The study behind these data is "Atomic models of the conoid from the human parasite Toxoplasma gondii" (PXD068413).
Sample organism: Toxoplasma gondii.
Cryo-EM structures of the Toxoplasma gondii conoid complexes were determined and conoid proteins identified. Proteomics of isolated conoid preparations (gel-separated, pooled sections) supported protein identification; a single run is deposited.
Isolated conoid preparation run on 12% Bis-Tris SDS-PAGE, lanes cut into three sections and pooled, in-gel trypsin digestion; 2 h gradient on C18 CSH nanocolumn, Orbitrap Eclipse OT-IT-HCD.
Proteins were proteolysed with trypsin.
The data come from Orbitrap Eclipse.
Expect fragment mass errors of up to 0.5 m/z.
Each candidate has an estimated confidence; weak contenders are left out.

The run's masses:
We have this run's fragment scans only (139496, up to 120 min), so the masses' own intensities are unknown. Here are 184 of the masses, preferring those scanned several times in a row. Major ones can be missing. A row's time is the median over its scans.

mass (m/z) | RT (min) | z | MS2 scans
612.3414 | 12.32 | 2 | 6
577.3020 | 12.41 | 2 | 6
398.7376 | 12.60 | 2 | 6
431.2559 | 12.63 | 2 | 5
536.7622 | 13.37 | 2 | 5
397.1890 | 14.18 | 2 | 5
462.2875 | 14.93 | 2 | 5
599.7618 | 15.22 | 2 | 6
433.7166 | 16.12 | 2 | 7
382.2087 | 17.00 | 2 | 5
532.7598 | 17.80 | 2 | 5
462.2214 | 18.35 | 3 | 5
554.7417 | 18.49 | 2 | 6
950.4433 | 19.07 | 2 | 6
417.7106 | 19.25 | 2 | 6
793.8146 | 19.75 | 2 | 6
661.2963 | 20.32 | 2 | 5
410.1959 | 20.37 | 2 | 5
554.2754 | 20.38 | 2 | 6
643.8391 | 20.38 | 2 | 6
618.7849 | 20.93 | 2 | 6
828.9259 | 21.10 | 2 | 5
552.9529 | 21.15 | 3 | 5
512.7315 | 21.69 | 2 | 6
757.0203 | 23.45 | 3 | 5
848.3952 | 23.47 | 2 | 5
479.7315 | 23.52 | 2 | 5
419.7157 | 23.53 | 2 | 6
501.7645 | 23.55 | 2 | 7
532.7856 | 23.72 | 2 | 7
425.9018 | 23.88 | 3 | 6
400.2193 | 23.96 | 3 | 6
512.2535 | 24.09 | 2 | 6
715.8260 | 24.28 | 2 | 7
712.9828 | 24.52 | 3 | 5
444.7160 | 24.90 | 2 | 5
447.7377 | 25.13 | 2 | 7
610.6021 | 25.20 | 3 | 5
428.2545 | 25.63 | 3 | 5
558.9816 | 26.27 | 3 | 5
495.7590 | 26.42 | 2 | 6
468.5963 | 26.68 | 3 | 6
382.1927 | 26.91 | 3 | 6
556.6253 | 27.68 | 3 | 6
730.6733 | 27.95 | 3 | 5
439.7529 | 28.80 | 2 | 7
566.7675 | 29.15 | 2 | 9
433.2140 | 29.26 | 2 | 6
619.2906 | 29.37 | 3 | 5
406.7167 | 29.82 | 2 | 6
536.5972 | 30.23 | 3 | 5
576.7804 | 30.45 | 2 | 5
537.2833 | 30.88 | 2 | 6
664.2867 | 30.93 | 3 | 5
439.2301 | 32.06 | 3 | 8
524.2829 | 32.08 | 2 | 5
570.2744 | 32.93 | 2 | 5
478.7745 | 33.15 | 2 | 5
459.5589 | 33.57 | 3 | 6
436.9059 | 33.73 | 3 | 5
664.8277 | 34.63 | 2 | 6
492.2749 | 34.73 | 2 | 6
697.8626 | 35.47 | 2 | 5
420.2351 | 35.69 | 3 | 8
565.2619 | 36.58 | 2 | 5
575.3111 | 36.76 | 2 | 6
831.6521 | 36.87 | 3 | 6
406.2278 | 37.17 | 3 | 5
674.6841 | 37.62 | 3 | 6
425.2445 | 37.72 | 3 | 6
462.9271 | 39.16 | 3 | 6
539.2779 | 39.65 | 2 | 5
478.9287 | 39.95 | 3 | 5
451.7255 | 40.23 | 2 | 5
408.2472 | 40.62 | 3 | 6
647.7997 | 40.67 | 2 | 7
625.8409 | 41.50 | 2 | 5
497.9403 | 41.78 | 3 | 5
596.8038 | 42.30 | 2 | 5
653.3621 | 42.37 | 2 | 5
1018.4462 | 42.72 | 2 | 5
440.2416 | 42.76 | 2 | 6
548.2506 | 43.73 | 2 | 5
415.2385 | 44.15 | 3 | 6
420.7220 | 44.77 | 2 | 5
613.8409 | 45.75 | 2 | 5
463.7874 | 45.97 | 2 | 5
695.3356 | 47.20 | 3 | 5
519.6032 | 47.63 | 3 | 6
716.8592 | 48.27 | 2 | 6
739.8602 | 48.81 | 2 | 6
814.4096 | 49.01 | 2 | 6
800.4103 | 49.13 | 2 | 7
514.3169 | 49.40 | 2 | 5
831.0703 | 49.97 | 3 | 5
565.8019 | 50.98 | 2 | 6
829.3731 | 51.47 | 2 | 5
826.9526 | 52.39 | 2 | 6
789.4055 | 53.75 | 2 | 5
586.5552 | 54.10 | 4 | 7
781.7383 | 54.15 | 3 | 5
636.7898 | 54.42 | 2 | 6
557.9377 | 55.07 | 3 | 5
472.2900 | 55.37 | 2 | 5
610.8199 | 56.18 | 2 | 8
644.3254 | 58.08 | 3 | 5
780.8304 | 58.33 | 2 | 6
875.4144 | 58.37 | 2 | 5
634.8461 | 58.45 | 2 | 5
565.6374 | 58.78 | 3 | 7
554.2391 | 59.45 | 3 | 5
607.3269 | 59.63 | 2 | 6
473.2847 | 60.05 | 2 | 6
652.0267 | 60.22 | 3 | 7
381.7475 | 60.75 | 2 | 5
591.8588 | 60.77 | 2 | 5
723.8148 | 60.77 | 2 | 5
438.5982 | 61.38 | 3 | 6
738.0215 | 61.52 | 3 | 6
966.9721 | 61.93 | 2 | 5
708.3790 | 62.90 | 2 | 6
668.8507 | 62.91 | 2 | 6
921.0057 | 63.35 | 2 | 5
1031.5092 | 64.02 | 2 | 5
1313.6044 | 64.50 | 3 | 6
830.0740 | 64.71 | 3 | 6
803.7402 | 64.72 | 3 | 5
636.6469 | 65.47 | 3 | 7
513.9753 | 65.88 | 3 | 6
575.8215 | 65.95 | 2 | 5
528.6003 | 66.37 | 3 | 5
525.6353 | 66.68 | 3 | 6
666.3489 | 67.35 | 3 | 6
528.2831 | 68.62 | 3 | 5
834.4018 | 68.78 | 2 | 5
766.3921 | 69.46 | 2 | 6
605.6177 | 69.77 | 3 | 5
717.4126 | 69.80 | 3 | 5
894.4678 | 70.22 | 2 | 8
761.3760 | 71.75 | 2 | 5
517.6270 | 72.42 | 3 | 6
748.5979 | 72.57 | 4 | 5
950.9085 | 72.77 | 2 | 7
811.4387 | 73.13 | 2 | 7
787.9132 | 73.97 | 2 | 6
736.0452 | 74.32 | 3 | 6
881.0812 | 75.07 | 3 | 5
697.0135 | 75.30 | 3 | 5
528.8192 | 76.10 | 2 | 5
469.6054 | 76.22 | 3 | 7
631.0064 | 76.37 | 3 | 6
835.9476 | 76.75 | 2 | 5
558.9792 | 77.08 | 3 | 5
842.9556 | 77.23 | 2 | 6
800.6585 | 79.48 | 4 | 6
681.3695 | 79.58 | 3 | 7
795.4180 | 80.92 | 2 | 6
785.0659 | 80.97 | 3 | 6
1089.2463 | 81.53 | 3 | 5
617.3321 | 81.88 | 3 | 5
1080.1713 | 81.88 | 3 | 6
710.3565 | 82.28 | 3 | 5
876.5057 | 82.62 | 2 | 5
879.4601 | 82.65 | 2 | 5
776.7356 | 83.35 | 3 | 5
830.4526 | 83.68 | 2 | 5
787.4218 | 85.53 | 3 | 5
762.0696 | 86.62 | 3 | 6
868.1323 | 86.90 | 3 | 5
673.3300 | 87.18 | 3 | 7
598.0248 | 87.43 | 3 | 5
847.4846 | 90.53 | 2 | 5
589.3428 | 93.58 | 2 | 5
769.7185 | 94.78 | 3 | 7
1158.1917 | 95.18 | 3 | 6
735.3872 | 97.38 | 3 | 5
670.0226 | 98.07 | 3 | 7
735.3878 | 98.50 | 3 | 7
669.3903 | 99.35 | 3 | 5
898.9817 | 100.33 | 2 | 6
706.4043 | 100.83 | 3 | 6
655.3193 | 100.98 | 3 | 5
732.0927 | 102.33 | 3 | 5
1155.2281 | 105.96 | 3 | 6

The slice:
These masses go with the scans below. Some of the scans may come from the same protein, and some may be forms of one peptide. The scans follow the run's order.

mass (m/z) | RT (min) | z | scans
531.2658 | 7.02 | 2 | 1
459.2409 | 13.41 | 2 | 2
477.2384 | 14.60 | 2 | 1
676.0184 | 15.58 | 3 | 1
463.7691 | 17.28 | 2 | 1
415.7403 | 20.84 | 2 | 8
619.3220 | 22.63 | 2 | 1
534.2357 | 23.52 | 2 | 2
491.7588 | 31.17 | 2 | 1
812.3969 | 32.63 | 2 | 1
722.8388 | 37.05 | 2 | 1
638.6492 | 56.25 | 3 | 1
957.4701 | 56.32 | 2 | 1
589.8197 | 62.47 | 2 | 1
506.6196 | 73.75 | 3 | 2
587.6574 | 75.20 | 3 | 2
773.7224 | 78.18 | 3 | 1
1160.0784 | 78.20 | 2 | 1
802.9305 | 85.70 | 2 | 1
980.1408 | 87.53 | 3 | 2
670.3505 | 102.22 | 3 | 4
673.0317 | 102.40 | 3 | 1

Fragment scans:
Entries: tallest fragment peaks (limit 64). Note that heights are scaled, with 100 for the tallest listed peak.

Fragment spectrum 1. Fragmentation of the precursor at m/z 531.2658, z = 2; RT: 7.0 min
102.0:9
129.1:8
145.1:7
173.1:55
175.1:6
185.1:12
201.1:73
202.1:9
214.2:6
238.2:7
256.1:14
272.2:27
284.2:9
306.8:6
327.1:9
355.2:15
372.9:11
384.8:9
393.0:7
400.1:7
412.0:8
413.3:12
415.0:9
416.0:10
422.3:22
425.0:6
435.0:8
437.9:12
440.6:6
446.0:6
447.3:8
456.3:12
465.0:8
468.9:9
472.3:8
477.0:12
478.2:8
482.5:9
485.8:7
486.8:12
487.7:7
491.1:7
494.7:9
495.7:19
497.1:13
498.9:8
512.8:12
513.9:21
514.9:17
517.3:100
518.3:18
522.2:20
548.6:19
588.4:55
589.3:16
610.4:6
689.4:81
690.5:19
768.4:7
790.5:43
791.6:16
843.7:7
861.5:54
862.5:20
Proposed peptide: AEATTAPSASR
Reliability: high
Source protein: ATP-dependent metallopeptidase HflB subfamily protein (TGRH88_057360, A0A7J6JTB3)
Interpreted peaks:
* 517.3 = y5
* 689.4 = y7
* 201.1 = b2
* 588.4 = y6
* 173.1 = a2
* 861.5 = y9
* 790.5 = y8
* 272.2 = b3
* 522.2 = prec-H2O++
* 862.5 = y9 isotope
* 690.5 = y7 isotope
* 518.3 = y5 isotope
* 589.3 = y6 isotope
* 791.6 = y8 isotope
* 355.2 = b4-H2O
* 456.3 = b5-H2O
* 175.1 = y1

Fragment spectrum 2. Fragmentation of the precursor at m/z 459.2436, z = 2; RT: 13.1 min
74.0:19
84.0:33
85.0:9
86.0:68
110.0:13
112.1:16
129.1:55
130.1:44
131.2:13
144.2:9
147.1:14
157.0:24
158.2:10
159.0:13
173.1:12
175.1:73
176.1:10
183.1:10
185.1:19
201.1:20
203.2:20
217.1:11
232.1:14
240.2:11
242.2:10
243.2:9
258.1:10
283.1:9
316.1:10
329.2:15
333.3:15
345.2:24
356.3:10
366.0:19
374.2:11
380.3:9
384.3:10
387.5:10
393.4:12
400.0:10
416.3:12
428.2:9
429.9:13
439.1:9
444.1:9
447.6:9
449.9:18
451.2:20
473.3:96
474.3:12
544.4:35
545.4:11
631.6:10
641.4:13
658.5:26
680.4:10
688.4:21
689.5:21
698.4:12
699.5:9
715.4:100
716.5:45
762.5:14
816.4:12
Proposed peptide: TTGNAGALGR
Reliability: very high
Source protein: ATP-dependent metallopeptidase HflB subfamily protein (TGRH88_057360, A0A7J6JTB3)
Interpreted peaks:
* 715.4 = y8
* 473.3 = y5
* 175.1 = y1 or a2
* 86.0 = Imm-L/I
* 716.5 = y8 isotope
* 544.4 = y6
* 658.5 = y7
* 345.2 = y3
* 203.2 = b2
* 185.1 = b2-H2O
* 74.0 = a1
* 232.1 = y2 or a3
* 474.3 = y5 isotope
* 816.4 = y9
* 416.3 = y4
* 545.4 = y6 isotope
* 374.2 = b4
* 356.3 = b4-H2O
* 242.2 = b3-H2O
* 428.2 = b5-NH3

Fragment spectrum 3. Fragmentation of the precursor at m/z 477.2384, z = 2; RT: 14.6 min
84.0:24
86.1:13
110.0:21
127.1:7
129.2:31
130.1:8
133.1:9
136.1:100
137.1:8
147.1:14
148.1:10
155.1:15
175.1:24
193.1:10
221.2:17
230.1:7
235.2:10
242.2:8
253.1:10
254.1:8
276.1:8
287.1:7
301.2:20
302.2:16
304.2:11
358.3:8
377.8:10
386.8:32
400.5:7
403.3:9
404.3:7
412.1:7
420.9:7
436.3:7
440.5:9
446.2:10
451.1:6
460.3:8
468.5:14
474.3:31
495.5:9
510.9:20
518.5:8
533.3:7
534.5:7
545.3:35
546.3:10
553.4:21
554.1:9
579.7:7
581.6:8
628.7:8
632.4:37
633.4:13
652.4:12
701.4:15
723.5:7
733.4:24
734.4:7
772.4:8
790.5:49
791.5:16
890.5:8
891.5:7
Proposed peptide: YGTSAAVER
Reliability: very high
Source protein: ATP-dependent metallopeptidase HflB subfamily protein (TGRH88_057360, A0A7J6JTB3)
Interpreted peaks:
* 790.5 = y8
* 632.4 = y6
* 545.3 = y5
* 386.8 = y8-H2O++
* 474.3 = y4
* 175.1 = y1
* 733.4 = y7
* 221.2 = b2
* 791.5 = y8 isotope
* 468.5 = prec-H2O++
* 633.4 = y6 isotope
* 304.2 = y2 or b3-H2O
* 193.1 = a2
* 546.3 = y5 isotope
* 403.3 = y3
* 772.4 = y8-H2O
* 533.3 = b6-H2O
* 734.4 = y7 isotope
* 287.1 = y2-NH3

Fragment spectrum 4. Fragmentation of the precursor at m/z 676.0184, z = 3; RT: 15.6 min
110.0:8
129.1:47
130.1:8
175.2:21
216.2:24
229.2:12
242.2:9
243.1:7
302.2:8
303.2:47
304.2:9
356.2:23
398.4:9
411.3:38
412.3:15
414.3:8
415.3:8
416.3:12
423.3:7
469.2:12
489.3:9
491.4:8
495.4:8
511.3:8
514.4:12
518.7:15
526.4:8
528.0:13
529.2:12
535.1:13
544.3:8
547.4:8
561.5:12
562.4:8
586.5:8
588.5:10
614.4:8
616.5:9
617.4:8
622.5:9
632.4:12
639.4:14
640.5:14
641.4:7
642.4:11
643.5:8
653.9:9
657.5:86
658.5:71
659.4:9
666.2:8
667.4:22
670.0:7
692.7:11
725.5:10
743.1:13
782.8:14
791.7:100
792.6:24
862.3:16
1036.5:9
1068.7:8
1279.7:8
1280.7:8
Proposed peptide: LDSKPTSLDSQQHVADKR isolated at M+1
Reliability: high
Interpreted peaks:
* 791.7 = y14++
* 303.2 = y2
* 175.2 = y1
* 862.3 = b16++
* 743.1 = y13++
* 528.0 = y14+++
* 535.1 = y9++
* 416.3 = a4
* 229.2 = b2
* 692.7 = y12++
* 642.4 = b6
* 588.5 = y5
* 725.5 = y6
* 489.3 = y4
* 491.4 = y8++
* 614.4 = a6
* 110.0 = Imm-H
* 1068.7 = y9
* 670.0 = prec-H2O+++

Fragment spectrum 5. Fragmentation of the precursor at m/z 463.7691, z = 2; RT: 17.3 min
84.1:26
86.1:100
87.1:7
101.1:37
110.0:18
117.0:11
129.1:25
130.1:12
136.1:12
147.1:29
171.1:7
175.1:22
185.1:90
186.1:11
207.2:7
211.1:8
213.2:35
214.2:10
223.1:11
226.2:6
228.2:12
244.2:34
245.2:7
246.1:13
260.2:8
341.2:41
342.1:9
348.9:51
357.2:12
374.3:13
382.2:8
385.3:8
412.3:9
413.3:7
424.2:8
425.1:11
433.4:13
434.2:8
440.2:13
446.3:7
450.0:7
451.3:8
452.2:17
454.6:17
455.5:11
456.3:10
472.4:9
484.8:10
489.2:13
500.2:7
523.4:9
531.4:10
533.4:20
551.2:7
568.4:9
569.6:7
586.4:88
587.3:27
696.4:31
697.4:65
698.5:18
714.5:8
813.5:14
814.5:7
Proposed peptide: IVQPDQVK
Reliability: very high
Source protein: ATP-dependent metallopeptidase HflB subfamily protein (TGRH88_057360, A0A7J6JTB3)
Interpreted peaks:
* 185.1 = a2
* 586.4 = y5
* 697.4 = y6-NH3
* 341.2 = b3
* 213.2 = b2
* 147.1 = y1
* 587.3 = y5 isotope
* 129.1 = y1-H2O
* 698.5 = y6-NH3 isotope
* 813.5 = y7
* 489.2 = y4
* 374.3 = y3
* 246.1 = y2
* 357.2 = y3-NH3
* 228.2 = y2-H2O
* 714.5 = y6
* 814.5 = y7 isotope

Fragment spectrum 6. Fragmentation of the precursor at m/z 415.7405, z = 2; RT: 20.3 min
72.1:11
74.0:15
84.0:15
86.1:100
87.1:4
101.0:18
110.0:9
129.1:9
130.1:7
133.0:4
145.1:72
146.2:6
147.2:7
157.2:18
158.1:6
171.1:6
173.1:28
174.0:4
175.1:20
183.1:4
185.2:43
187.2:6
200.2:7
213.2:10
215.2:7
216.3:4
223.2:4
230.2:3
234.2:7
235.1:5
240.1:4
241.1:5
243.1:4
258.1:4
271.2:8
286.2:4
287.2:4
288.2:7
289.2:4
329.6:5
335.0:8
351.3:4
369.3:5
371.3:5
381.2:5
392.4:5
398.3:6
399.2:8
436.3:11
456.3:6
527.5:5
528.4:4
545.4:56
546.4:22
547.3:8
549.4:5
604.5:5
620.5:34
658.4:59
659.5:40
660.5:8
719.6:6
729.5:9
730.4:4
Proposed peptide: unidentified

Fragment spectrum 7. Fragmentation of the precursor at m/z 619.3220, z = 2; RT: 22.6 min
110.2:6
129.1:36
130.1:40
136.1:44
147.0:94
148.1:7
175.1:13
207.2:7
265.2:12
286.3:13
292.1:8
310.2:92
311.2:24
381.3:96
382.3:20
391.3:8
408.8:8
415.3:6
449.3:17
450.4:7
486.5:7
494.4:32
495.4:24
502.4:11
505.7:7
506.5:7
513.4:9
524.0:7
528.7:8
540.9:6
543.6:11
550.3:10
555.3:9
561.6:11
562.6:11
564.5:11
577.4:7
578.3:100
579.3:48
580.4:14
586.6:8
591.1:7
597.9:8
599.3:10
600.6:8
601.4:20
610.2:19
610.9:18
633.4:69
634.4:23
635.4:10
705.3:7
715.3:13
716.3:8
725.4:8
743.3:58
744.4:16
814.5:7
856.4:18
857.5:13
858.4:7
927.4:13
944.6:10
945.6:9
Proposed peptide: RPQGTGM[Oxidation]LSFK
Reliability: high
Source protein: AP2 domain transcription factor AP2VIII-4 (AP2VIII4, S8F1W8)
Interpreted peaks:
* 381.3 = y3
* 147.0 = y1
* 130.1 = y1-NH3
* 129.1 = a1
* 494.4 = y4
* 382.3 = b3
* 856.4 = y8
* 927.4 = b9-NH3
* 944.6 = b9
* 391.3 = y7-H2O++

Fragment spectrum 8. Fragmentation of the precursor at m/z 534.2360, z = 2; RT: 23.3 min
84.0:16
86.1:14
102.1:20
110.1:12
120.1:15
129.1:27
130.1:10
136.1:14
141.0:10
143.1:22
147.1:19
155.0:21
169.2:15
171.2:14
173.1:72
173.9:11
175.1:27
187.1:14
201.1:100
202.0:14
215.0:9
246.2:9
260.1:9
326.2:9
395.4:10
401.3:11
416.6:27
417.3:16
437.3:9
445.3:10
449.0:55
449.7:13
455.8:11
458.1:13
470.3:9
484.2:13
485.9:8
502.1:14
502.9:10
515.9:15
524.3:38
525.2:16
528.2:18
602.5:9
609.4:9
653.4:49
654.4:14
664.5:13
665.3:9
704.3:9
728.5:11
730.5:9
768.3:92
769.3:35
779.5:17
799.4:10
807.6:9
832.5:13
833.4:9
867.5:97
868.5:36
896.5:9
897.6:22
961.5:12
Proposed peptide: AEVDESFDR
Reliability: very high
Source protein: ATP-dependent metallopeptidase HflB subfamily protein (TGRH88_057360, A0A7J6JTB3)
Interpreted peaks:
* 201.1 = b2
* 867.5 = y7
* 768.3 = y6
* 173.1 = a2
* 653.4 = y5
* 524.3 = y4
* 868.5 = y7 isotope
* 769.3 = y6 isotope
* 175.1 = y1
* 120.1 = Imm-F
* 654.4 = y5 isotope
* 437.3 = y3

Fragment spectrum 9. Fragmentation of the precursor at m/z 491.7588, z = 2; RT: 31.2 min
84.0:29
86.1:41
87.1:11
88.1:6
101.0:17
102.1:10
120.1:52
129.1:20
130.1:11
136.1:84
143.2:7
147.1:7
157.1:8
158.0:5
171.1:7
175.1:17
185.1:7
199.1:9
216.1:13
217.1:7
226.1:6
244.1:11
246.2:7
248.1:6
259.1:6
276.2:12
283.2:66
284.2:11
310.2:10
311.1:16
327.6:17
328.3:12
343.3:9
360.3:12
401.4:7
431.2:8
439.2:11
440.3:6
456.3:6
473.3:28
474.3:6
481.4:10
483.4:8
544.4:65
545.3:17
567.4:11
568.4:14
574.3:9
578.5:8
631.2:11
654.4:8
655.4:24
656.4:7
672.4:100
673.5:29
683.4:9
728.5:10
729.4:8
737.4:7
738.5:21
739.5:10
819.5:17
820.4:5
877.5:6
Proposed peptide: YFQALNAR
Reliability: very high
Source protein: ATP-dependent metallopeptidase HflB subfamily protein (TGRH88_057360, A0A7J6JTB3)
Interpreted peaks:
* 672.4 = y6
* 283.2 = a2
* 544.4 = y5
* 120.1 = Imm-F
* 86.1 = Imm-L/I
* 673.5 = y6 isotope
* 473.3 = y4
* 655.4 = y6-NH3
* 175.1 = y1
* 545.3 = y5 isotope
* 819.5 = y7
* 311.1 = b2
* 360.3 = y3
* 439.2 = b3
* 343.3 = y3-NH3
* 157.1 = y1-H2O
* 656.4 = y6-NH3 isotope
* 737.4 = b6
* 246.2 = y2
* 456.3 = y4-NH3
* 474.3 = y4 isotope
* 820.4 = y7 isotope

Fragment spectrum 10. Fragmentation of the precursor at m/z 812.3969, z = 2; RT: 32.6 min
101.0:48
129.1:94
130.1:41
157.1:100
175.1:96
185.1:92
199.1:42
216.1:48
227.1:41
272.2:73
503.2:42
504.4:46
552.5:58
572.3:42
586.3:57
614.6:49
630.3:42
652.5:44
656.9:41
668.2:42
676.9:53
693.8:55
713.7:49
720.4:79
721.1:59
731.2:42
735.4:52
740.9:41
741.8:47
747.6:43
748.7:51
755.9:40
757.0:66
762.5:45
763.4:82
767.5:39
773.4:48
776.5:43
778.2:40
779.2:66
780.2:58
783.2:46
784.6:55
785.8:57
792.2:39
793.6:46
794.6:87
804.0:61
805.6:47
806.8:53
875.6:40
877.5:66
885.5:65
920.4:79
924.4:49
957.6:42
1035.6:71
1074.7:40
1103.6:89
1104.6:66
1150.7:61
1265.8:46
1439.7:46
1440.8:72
Proposed peptide: IASSDDDANFEALKK
Reliability: very high
Source protein: Heat shock protein 101, putative (TGME49_257990, S8GLC5)
Interpreted peaks:
* 157.1 = a2
* 129.1 = y1-H2O
* 185.1 = b2
* 720.4 = y13++
* 920.4 = y8
* 272.2 = b3
* 1035.6 = y9
* 1150.7 = y10
* 676.9 = y12++
* 735.4 = y6
* 1265.8 = y11
* 1439.7 = y13
* 755.9 = y14++

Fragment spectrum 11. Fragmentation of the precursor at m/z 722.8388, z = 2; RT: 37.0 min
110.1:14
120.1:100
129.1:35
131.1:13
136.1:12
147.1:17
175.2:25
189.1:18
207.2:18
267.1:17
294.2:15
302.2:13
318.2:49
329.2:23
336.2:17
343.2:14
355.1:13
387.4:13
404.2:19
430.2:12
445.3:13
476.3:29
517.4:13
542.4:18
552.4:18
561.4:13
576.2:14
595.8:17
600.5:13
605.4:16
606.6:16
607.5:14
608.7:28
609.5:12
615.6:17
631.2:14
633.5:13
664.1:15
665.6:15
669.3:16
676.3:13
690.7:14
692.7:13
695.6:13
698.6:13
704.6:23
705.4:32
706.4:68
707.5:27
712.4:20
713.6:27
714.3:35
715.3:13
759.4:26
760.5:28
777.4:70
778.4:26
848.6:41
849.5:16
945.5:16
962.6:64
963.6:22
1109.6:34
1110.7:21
Proposed peptide: STFFNAATEGSNAK
Reliability: very high
Source protein: GTP binding protein (TGME49_224600, A0A125YQW7)
Interpreted peaks:
* 120.1 = Imm-F
* 777.4 = y8
* 706.4 = y7
* 962.6 = y10
* 318.2 = b3-H2O
* 848.6 = y9
* 129.1 = y1-H2O
* 714.3 = prec-H2O++
* 1109.6 = y11
* 476.3 = y5
* 707.5 = y7 isotope
* 759.4 = y8-H2O
* 778.4 = y8 isotope
* 963.6 = y10 isotope
* 1110.7 = y11 isotope
* 189.1 = b2
* 336.2 = b3
* 147.1 = y1
* 605.4 = y6
* 945.5 = y10-NH3
* 849.5 = y9 isotope

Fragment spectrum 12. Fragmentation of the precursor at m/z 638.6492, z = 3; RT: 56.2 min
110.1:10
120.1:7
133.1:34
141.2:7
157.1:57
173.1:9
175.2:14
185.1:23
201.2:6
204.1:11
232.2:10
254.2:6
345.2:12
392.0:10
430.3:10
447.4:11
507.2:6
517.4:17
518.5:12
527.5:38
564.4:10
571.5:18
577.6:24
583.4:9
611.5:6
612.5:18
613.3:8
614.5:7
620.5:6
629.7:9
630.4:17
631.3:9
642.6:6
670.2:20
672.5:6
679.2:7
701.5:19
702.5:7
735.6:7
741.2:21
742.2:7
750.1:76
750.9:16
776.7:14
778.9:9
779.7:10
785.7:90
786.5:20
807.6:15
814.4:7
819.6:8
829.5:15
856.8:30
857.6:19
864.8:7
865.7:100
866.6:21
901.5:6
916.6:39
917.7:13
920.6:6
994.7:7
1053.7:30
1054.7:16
Proposed peptide: ALC[Carbamidomethyl]AC[Carbamidomethyl]DGIHSQALSALAR
Reliability: very high
Source protein: ATP-dependent metallopeptidase HflB subfamily protein (TGRH88_057360, A0A7J6JTB3)
Interpreted peaks:
* 865.7 = y16++
* 785.7 = y15++
* 750.1 = y14++
* 157.1 = y1-H2O or a2
* 916.6 = y9
* 527.5 = y10++
* 1053.7 = y10
* 577.6 = y16+++
* 185.1 = b2
* 670.2 = y13++
* 701.5 = y7
* 612.5 = y12++ or y6-H2O
* 630.4 = y6
* 517.4 = y5
* 1054.7 = y10 isotope
* 829.5 = y8
* 175.2 = y1
* 917.7 = y9 isotope
* 345.2 = b3
* 110.1 = Imm-H
* 430.3 = y4
* 631.3 = y6 isotope
* 702.5 = y7 isotope

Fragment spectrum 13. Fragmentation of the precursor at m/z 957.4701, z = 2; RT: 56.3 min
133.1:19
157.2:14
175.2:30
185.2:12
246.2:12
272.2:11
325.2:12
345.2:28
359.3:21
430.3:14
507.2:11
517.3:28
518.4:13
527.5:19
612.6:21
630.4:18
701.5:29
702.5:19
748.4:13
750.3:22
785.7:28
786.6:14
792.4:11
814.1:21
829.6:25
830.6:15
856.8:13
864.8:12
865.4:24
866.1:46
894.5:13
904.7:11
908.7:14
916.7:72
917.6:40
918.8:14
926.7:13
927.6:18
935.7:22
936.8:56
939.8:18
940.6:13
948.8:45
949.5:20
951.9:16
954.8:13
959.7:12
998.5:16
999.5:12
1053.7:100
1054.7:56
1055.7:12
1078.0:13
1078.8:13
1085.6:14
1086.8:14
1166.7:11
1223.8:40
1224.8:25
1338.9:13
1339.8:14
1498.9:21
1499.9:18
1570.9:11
Same neutral mass as scan 12, in a different charge state and at about the same time. Recurring here: scan 12's y6, y7, y8, y9, y10, y10++, y15++ and y16++.
Proposed peptide: ALC[Carbamidomethyl]AC[Carbamidomethyl]DGIHSQALSALAR
Reliability: very high
Source protein: ATP-dependent metallopeptidase HflB subfamily protein (TGRH88_057360, A0A7J6JTB3)
Interpreted peaks:
* 1053.7 = y10
* 916.7 = y9
* 1054.7 = y10 isotope
* 948.8 = prec-H2O++
* 1223.8 = y12
* 917.6 = y9 isotope
* 175.2 = y1
* 701.5 = y7
* 785.7 = y15++
* 517.3 = y5
* 345.2 = b3
* 829.6 = y8
* 1224.8 = y12 isotope
* 865.4 = y16++
* 612.6 = y12++
* 1498.9 = y14
* 359.3 = y3
* 527.5 = y10++
* 630.4 = y6
* 1499.9 = y14 isotope
* 998.5 = b9
* 830.6 = y8 isotope
* 157.2 = a2 or y1-H2O
* 1085.6 = b10
* 430.3 = y4
* 1338.9 = y13
* 748.4 = b7
* 518.4 = y5 isotope
* 999.5 = b9 isotope
* 246.2 = y2
* 185.2 = b2
* 1166.7 = y11

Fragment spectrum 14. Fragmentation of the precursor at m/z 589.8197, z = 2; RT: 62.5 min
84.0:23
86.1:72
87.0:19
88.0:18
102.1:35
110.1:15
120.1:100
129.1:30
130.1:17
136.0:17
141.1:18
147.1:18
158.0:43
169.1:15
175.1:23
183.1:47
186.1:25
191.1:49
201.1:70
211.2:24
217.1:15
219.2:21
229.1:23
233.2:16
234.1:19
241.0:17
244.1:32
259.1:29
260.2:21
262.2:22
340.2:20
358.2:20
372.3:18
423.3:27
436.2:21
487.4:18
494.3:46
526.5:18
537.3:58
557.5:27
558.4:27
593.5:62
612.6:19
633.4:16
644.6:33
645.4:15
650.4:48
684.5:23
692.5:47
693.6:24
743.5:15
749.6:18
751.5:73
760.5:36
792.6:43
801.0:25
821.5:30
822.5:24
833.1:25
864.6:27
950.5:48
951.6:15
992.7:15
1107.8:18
Proposed peptide: EVEEVVAYLK
Reliability: very high
Source protein: ATP-dependent metallopeptidase HflB subfamily protein (TGRH88_057360, A0A7J6JTB3)
Interpreted peaks:
* 86.1 = Imm-L/I
* 201.1 = a2
* 593.5 = y5
* 950.5 = y8
* 692.5 = y6
* 494.3 = y4
* 102.1 = a1
* 821.5 = y7
* 129.1 = y1-H2O
* 423.3 = y3
* 211.2 = b2-H2O
* 693.6 = y6 isotope
* 229.1 = b2
* 340.2 = b3-H2O
* 358.2 = b3
* 147.1 = y1
* 136.0 = Imm-Y
* 951.6 = y8 isotope

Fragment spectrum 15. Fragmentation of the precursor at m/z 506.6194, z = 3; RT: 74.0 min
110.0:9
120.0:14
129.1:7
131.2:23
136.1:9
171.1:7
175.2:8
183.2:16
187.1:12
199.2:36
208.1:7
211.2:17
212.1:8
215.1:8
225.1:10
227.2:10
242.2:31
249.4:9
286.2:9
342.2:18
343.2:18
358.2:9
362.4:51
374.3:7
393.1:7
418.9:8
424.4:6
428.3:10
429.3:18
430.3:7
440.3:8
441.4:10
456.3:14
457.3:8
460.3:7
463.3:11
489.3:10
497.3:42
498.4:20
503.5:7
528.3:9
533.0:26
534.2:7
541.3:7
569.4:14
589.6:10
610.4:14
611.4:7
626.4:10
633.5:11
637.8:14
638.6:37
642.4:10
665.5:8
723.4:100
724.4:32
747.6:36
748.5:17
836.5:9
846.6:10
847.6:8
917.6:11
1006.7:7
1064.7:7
Proposed peptide: LLDVAGLIPGAHEGR
Reliability: very high
Source protein: GTP binding protein (TGME49_224600, A0A125YQW7)
Interpreted peaks:
* 723.4 = y7
* 362.4 = y7++
* 199.2 = a2
* 724.4 = y7 isotope
* 242.2 = y7+++
* 343.2 = y3-H2O
* 342.2 = b3
* 569.4 = b6 or y5
* 626.4 = y6
* 441.4 = b4
* 227.2 = b2
* 836.5 = y8
* 110.0 = Imm-H
* 418.9 = y8++
* 215.1 = y2-NH3
* 175.2 = y1
* 541.3 = a6
* 393.1 = y12+++
* 1006.7 = y10

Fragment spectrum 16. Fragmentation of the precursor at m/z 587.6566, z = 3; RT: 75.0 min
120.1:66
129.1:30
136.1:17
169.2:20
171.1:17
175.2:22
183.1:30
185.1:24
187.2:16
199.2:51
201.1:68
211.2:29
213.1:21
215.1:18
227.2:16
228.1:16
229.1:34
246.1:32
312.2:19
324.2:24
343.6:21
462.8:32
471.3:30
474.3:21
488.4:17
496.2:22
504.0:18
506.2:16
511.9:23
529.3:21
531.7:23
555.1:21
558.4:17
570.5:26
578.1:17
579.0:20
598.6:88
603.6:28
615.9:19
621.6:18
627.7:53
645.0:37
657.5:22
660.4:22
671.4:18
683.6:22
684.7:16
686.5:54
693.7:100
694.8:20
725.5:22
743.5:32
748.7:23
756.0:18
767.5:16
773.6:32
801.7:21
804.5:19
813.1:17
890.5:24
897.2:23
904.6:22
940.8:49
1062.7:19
Proposed peptide: DLFPLLSAGTSTSPAKR
Reliability: very high
Source protein: ATP-dependent metallopeptidase HflB subfamily protein (TGRH88_057360, A0A7J6JTB3)
Interpreted peaks:
* 693.7 = y14++
* 201.1 = a2
* 120.1 = Imm-F
* 645.0 = y13++
* 229.1 = b2
* 462.8 = y14+++
* 471.3 = y4
* 211.2 = b2-H2O
* 511.9 = y15+++
* 531.7 = y11++
* 904.6 = y9
* 175.2 = y1
* 1062.7 = y11
* 558.4 = y5
* 488.4 = y10++

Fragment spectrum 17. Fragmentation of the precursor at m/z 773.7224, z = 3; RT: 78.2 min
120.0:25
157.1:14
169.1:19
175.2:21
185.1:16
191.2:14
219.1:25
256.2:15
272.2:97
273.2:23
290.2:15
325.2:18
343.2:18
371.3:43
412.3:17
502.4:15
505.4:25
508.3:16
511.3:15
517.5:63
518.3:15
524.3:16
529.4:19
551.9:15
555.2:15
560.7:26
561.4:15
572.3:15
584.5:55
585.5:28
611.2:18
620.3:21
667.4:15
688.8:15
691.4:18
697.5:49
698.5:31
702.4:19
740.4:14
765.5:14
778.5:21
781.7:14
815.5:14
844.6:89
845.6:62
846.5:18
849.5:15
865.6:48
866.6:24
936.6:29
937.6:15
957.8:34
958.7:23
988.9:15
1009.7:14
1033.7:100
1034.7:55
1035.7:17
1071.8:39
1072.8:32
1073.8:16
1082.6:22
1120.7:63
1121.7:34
Proposed peptide: FAASFFSPSASVSPASSATASTLK
Reliability: high
Source protein: ATP-dependent metallopeptidase HflB subfamily protein (TGRH88_057360, A0A7J6JTB3)
Interpreted peaks:
* 1033.7 = y11
* 272.2 = b3-H2O
* 1120.7 = y12
* 517.5 = y11++
* 1034.7 = y11 isotope
* 865.6 = y9
* 1121.7 = y12 isotope
* 936.6 = y10 or b20++
* 219.1 = b2
* 866.6 = y9 isotope
* 1082.6 = b11-H2O
* 620.3 = y6
* 778.5 = y8
* 691.4 = y7
* 524.3 = b5
* 551.9 = y12-H2O++
* 502.4 = y5-NH3
* 290.2 = b3
* 740.4 = b7-H2O
* 191.2 = a2
* 781.7 = y17++

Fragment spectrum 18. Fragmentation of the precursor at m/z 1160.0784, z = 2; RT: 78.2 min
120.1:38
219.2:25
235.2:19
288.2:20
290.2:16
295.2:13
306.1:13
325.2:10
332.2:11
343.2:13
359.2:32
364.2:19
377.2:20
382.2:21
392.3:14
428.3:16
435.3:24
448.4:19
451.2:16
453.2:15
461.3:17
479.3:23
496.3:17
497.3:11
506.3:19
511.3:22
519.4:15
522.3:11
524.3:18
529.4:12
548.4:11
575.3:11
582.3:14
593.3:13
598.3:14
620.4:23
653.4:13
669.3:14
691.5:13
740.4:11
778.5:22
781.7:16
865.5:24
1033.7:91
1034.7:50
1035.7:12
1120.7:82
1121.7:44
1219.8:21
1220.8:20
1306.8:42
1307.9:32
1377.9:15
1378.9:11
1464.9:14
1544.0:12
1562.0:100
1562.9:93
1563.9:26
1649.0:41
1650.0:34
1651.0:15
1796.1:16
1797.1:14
Same neutral mass as scan 17, at another charge and at about the same time. Recurring here: scan 17's b5, y6, y7, y8, y9, y11, y12 and y17++.
Proposed peptide: FAASFFSPSASVSPASSATASTLK
Reliability: very high
Source protein: ATP-dependent metallopeptidase HflB subfamily protein (TGRH88_057360, A0A7J6JTB3)
Interpreted peaks:
* 1562.0 = y17
* 1562.9 = y17 isotope
* 1033.7 = y11
* 1120.7 = y12
* 1034.7 = y11 isotope
* 1121.7 = y12 isotope
* 1306.8 = y14
* 1649.0 = y18
* 1650.0 = y18 isotope
* 1307.9 = y14 isotope
* 359.2 = b4-H2O
* 219.2 = b2
* 865.5 = y9
* 620.4 = y6
* 778.5 = y8
* 1219.8 = y13
* 377.2 = b4
* 1220.8 = y13 isotope
* 506.3 = b5-H2O
* 448.4 = y4
* 524.3 = b5
* 496.3 = a5
* 781.7 = y17++
* 290.2 = b3
* 1796.1 = y19
* 519.4 = y5
* 1377.9 = y15
* 1797.1 = y19 isotope
* 1464.9 = y16
* 691.5 = y7
* 653.4 = b6-H2O
* 1544.0 = y17-H2O
* 740.4 = b7-H2O
* 1378.9 = y15 isotope

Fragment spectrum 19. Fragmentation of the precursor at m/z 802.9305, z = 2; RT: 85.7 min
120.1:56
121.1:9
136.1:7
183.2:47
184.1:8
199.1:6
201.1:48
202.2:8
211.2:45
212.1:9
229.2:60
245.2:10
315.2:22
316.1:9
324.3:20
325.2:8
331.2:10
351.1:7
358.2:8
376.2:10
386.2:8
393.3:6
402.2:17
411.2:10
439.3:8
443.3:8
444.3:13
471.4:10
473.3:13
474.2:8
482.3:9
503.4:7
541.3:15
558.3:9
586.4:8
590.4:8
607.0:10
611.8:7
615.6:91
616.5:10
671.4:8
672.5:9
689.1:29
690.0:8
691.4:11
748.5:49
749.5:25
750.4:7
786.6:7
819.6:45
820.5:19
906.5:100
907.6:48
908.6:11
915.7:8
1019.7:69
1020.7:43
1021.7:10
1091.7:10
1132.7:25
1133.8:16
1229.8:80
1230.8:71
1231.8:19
Against scan 16, the neutral mass is about 156.10 Da lighter. Recurring here: scan 16's b2. Moved by the same mass, divided by the ion's charge: that scan's y4 to 315.2 (y3 here), y5 to 402.2 (y4 here), y9 to 748.5 (y8 here), y11 to 906.5 (y10 here), y14++ to 615.6 (y13++ here).
Proposed peptide: DLFPLLSAGTSTSPAK
Reliability: very high
Source protein: ATP-dependent metallopeptidase HflB subfamily protein (TGRH88_057360, A0A7J6JTB3)
Interpreted peaks:
* 906.5 = y10
* 615.6 = y13++
* 1229.8 = y13
* 1230.8 = y13 isotope
* 1019.7 = y11
* 229.2 = b2
* 120.1 = Imm-F
* 748.5 = y8
* 907.6 = y10 isotope
* 201.1 = a2
* 211.2 = b2-H2O
* 819.6 = y9
* 1020.7 = y11 isotope
* 689.1 = y14++
* 1132.7 = y12
* 749.5 = y8 isotope
* 315.2 = y3
* 820.5 = y9 isotope
* 402.2 = y4
* 1133.8 = y12 isotope
* 473.3 = b4
* 691.4 = y7
* 376.2 = b3
* 586.4 = b5
* 358.2 = b3-H2O
* 590.4 = y6
* 671.4 = a6
* 786.6 = b7
* 503.4 = y5

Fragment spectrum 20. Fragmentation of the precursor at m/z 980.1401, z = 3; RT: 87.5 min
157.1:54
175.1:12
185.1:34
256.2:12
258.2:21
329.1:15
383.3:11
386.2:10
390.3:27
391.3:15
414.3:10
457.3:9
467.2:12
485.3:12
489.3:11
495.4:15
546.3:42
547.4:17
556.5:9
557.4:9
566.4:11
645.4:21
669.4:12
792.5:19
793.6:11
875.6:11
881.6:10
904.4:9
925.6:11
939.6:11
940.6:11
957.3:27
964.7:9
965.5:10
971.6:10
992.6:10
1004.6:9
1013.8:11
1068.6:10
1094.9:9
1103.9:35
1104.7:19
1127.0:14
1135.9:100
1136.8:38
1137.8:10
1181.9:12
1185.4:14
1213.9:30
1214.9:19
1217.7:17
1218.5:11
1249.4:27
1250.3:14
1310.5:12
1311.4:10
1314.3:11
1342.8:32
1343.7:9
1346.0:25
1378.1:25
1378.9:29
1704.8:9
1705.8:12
Proposed peptide: AIAGEAGVPFLHASGSEFEEM[Oxidation]FVGVGASR
Reliability: very high
Source protein: ATP-dependent metallopeptidase HflB subfamily protein (TGRH88_057360, A0A7J6JTB3)
Interpreted peaks:
* 1135.9 = y21++
* 157.1 = a2 or y1-H2O
* 546.3 = y6
* 185.1 = b2
* 1213.9 = y23++
* 957.3 = y18++
* 1249.4 = y24++
* 390.3 = y4
* 1378.1 = y27++
* 645.4 = y7
* 792.5 = y8
* 547.4 = y6 isotope
* 495.4 = b6-H2O
* 1185.4 = y22++
* 256.2 = b3
* 669.4 = b8
* 485.3 = a6
* 175.1 = y1
* 489.3 = y5
* 939.6 = y9
* 793.6 = y8 isotope
* 1013.8 = y19++
* 414.3 = a5
* 1068.6 = y10
* 457.3 = b10++
* 1704.8 = y16
* 1004.6 = y19-H2O++

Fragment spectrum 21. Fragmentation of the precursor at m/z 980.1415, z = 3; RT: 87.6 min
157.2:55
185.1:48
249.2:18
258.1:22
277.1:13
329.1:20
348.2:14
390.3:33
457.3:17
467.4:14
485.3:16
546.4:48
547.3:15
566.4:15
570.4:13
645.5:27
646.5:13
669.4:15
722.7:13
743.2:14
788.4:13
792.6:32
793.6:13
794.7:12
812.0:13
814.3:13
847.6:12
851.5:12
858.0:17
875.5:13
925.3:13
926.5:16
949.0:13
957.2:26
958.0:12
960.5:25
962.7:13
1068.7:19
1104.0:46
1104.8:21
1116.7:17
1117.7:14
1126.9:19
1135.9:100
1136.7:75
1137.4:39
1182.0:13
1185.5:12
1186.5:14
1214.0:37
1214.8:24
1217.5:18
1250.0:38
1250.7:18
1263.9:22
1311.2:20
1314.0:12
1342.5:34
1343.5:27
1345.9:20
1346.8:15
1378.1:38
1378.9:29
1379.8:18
Same precursor as scan 20 and at about the same time. Recurring here: scan 20's y7, y8, y10, y18++, y21++, y22++, y23++ and y27++.
Proposed peptide: AIAGEAGVPFLHASGSEFEEM[Oxidation]FVGVGASR
Reliability: high
Source protein: ATP-dependent metallopeptidase HflB subfamily protein (TGRH88_057360, A0A7J6JTB3)
Interpreted peaks:
* 1135.9 = y21++
* 157.2 = a2 or y1-H2O
* 185.1 = b2
* 546.4 = y6
* 1378.1 = y27++
* 1214.0 = y23++
* 1342.5 = y26++
* 390.3 = y4
* 792.6 = y8
* 645.5 = y7
* 957.2 = y18++
* 1068.7 = y10
* 485.3 = a6
* 669.4 = b8
* 547.3 = y6 isotope
* 646.5 = y7 isotope
* 570.4 = b7
* 793.6 = y8 isotope
* 1314.0 = y25++
* 1185.5 = y22++

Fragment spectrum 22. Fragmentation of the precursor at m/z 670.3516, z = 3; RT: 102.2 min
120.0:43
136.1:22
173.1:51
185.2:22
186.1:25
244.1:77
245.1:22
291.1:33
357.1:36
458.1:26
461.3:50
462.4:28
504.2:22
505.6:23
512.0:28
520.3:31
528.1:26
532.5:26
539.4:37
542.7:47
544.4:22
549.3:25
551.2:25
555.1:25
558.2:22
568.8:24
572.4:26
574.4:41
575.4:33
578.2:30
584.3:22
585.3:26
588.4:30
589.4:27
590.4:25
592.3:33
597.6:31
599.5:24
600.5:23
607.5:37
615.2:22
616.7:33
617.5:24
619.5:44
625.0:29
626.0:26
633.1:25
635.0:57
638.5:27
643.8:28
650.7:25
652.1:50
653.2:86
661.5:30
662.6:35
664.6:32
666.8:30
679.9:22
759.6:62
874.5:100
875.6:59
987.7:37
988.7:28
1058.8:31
Proposed peptide: no confident match

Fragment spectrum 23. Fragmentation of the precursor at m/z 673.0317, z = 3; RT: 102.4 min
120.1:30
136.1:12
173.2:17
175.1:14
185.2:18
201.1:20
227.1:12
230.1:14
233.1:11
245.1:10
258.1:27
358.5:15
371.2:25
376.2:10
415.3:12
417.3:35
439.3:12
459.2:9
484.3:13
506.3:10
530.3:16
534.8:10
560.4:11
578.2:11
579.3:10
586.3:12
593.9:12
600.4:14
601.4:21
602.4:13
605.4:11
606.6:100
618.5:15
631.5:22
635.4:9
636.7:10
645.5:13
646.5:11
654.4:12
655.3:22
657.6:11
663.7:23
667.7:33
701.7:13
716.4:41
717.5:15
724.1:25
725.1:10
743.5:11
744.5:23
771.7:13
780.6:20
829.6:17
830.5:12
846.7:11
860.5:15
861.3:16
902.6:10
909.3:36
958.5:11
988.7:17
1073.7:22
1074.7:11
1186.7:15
Proposed peptide: LSPC[Carbamidomethyl]ILFIDEIDALGGKR
Reliability: very high
Source protein: ATP-dependent metallopeptidase HflB subfamily protein (TGRH88_057360, A0A7J6JTB3)
Interpreted peaks:
* 606.6 = y16+++
* 716.4 = y7
* 909.3 = y16++
* 417.3 = y4
* 120.1 = Imm-F
* 724.1 = y13++
* 744.5 = b13++
* 1073.7 = y10
* 601.4 = y6
* 780.6 = y14++
* 201.1 = b2
* 829.6 = y8 or b15++
* 173.2 = a2
* 530.3 = y5
* 860.5 = y15++
* 1186.7 = y11
* 717.5 = y7 isotope
* 175.1 = y1
* 415.3 = y8++
* 593.9 = y11++
* 1074.7 = y10 isotope
* 958.5 = y9

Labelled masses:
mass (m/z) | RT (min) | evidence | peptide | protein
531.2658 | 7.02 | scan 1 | AEATTAPSASR | ATP-dependent metallopeptidase HflB subfamily protein (A0A7J6JTB3)
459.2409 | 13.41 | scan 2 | TTGNAGALGR | ATP-dependent metallopeptidase HflB subfamily protein (A0A7J6JTB3)
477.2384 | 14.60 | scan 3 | YGTSAAVER | ATP-dependent metallopeptidase HflB subfamily protein (A0A7J6JTB3)
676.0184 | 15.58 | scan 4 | LDSKPTSLDSQQHVADKR isolated at M+1 | -
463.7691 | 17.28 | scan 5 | IVQPDQVK | ATP-dependent metallopeptidase HflB subfamily protein (A0A7J6JTB3)
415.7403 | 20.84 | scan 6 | unassigned | -
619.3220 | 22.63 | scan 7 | RPQGTGM[Oxidation]LSFK | AP2VIII4
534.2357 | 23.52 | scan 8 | AEVDESFDR | ATP-dependent metallopeptidase HflB subfamily protein (A0A7J6JTB3)
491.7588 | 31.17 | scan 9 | YFQALNAR | ATP-dependent metallopeptidase HflB subfamily protein (A0A7J6JTB3)
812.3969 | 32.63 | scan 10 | IASSDDDANFEALKK | Heat shock protein 101, putative (S8GLC5)
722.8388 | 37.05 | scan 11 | STFFNAATEGSNAK | GTP binding protein (A0A125YQW7)
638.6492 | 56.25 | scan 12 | ALC[Carbamidomethyl]AC[Carbamidomethyl]DGIHSQALSALAR | ATP-dependent metallopeptidase HflB subfamily protein (A0A7J6JTB3)
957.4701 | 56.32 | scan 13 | ALC[Carbamidomethyl]AC[Carbamidomethyl]DGIHSQALSALAR | ATP-dependent metallopeptidase HflB subfamily protein (A0A7J6JTB3)
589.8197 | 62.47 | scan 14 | EVEEVVAYLK | ATP-dependent metallopeptidase HflB subfamily protein (A0A7J6JTB3)
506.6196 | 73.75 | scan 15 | LLDVAGLIPGAHEGR | GTP binding protein (A0A125YQW7)
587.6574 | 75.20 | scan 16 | DLFPLLSAGTSTSPAKR | ATP-dependent metallopeptidase HflB subfamily protein (A0A7J6JTB3)
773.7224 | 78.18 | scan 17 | FAASFFSPSASVSPASSATASTLK | ATP-dependent metallopeptidase HflB subfamily protein (A0A7J6JTB3)
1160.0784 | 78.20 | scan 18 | FAASFFSPSASVSPASSATASTLK | ATP-dependent metallopeptidase HflB subfamily protein (A0A7J6JTB3)
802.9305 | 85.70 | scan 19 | DLFPLLSAGTSTSPAK | ATP-dependent metallopeptidase HflB subfamily protein (A0A7J6JTB3)
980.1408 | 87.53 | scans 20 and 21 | AIAGEAGVPFLHASGSEFEEM[Oxidation]FVGVGASR | ATP-dependent metallopeptidase HflB subfamily protein (A0A7J6JTB3)
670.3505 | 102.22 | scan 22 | unassigned | -
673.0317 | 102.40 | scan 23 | LSPC[Carbamidomethyl]ILFIDEIDALGGKR | ATP-dependent metallopeptidase HflB subfamily protein (A0A7J6JTB3)

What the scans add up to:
- Scans 1, 2, 3, 5, 8, 9, 12, 13, 14, 16, 17, 18, 19, 20, 21 and 23: 13 peptides of ATP-dependent metallopeptidase HflB subfamily protein (TGRH88_057360, A0A7J6JTB3). These scans cover residues 151-174, 193-200, 244-289, 322-340, 425-432, 447-456, 488-516, 527-544 and 664-672 of its 1005 residues.
- Scans 11 and 15: 2 peptides of GTP binding protein (TGME49_224600, A0A125YQW7). These scans cover residues 19-32 and 82-96 of its 451 residues.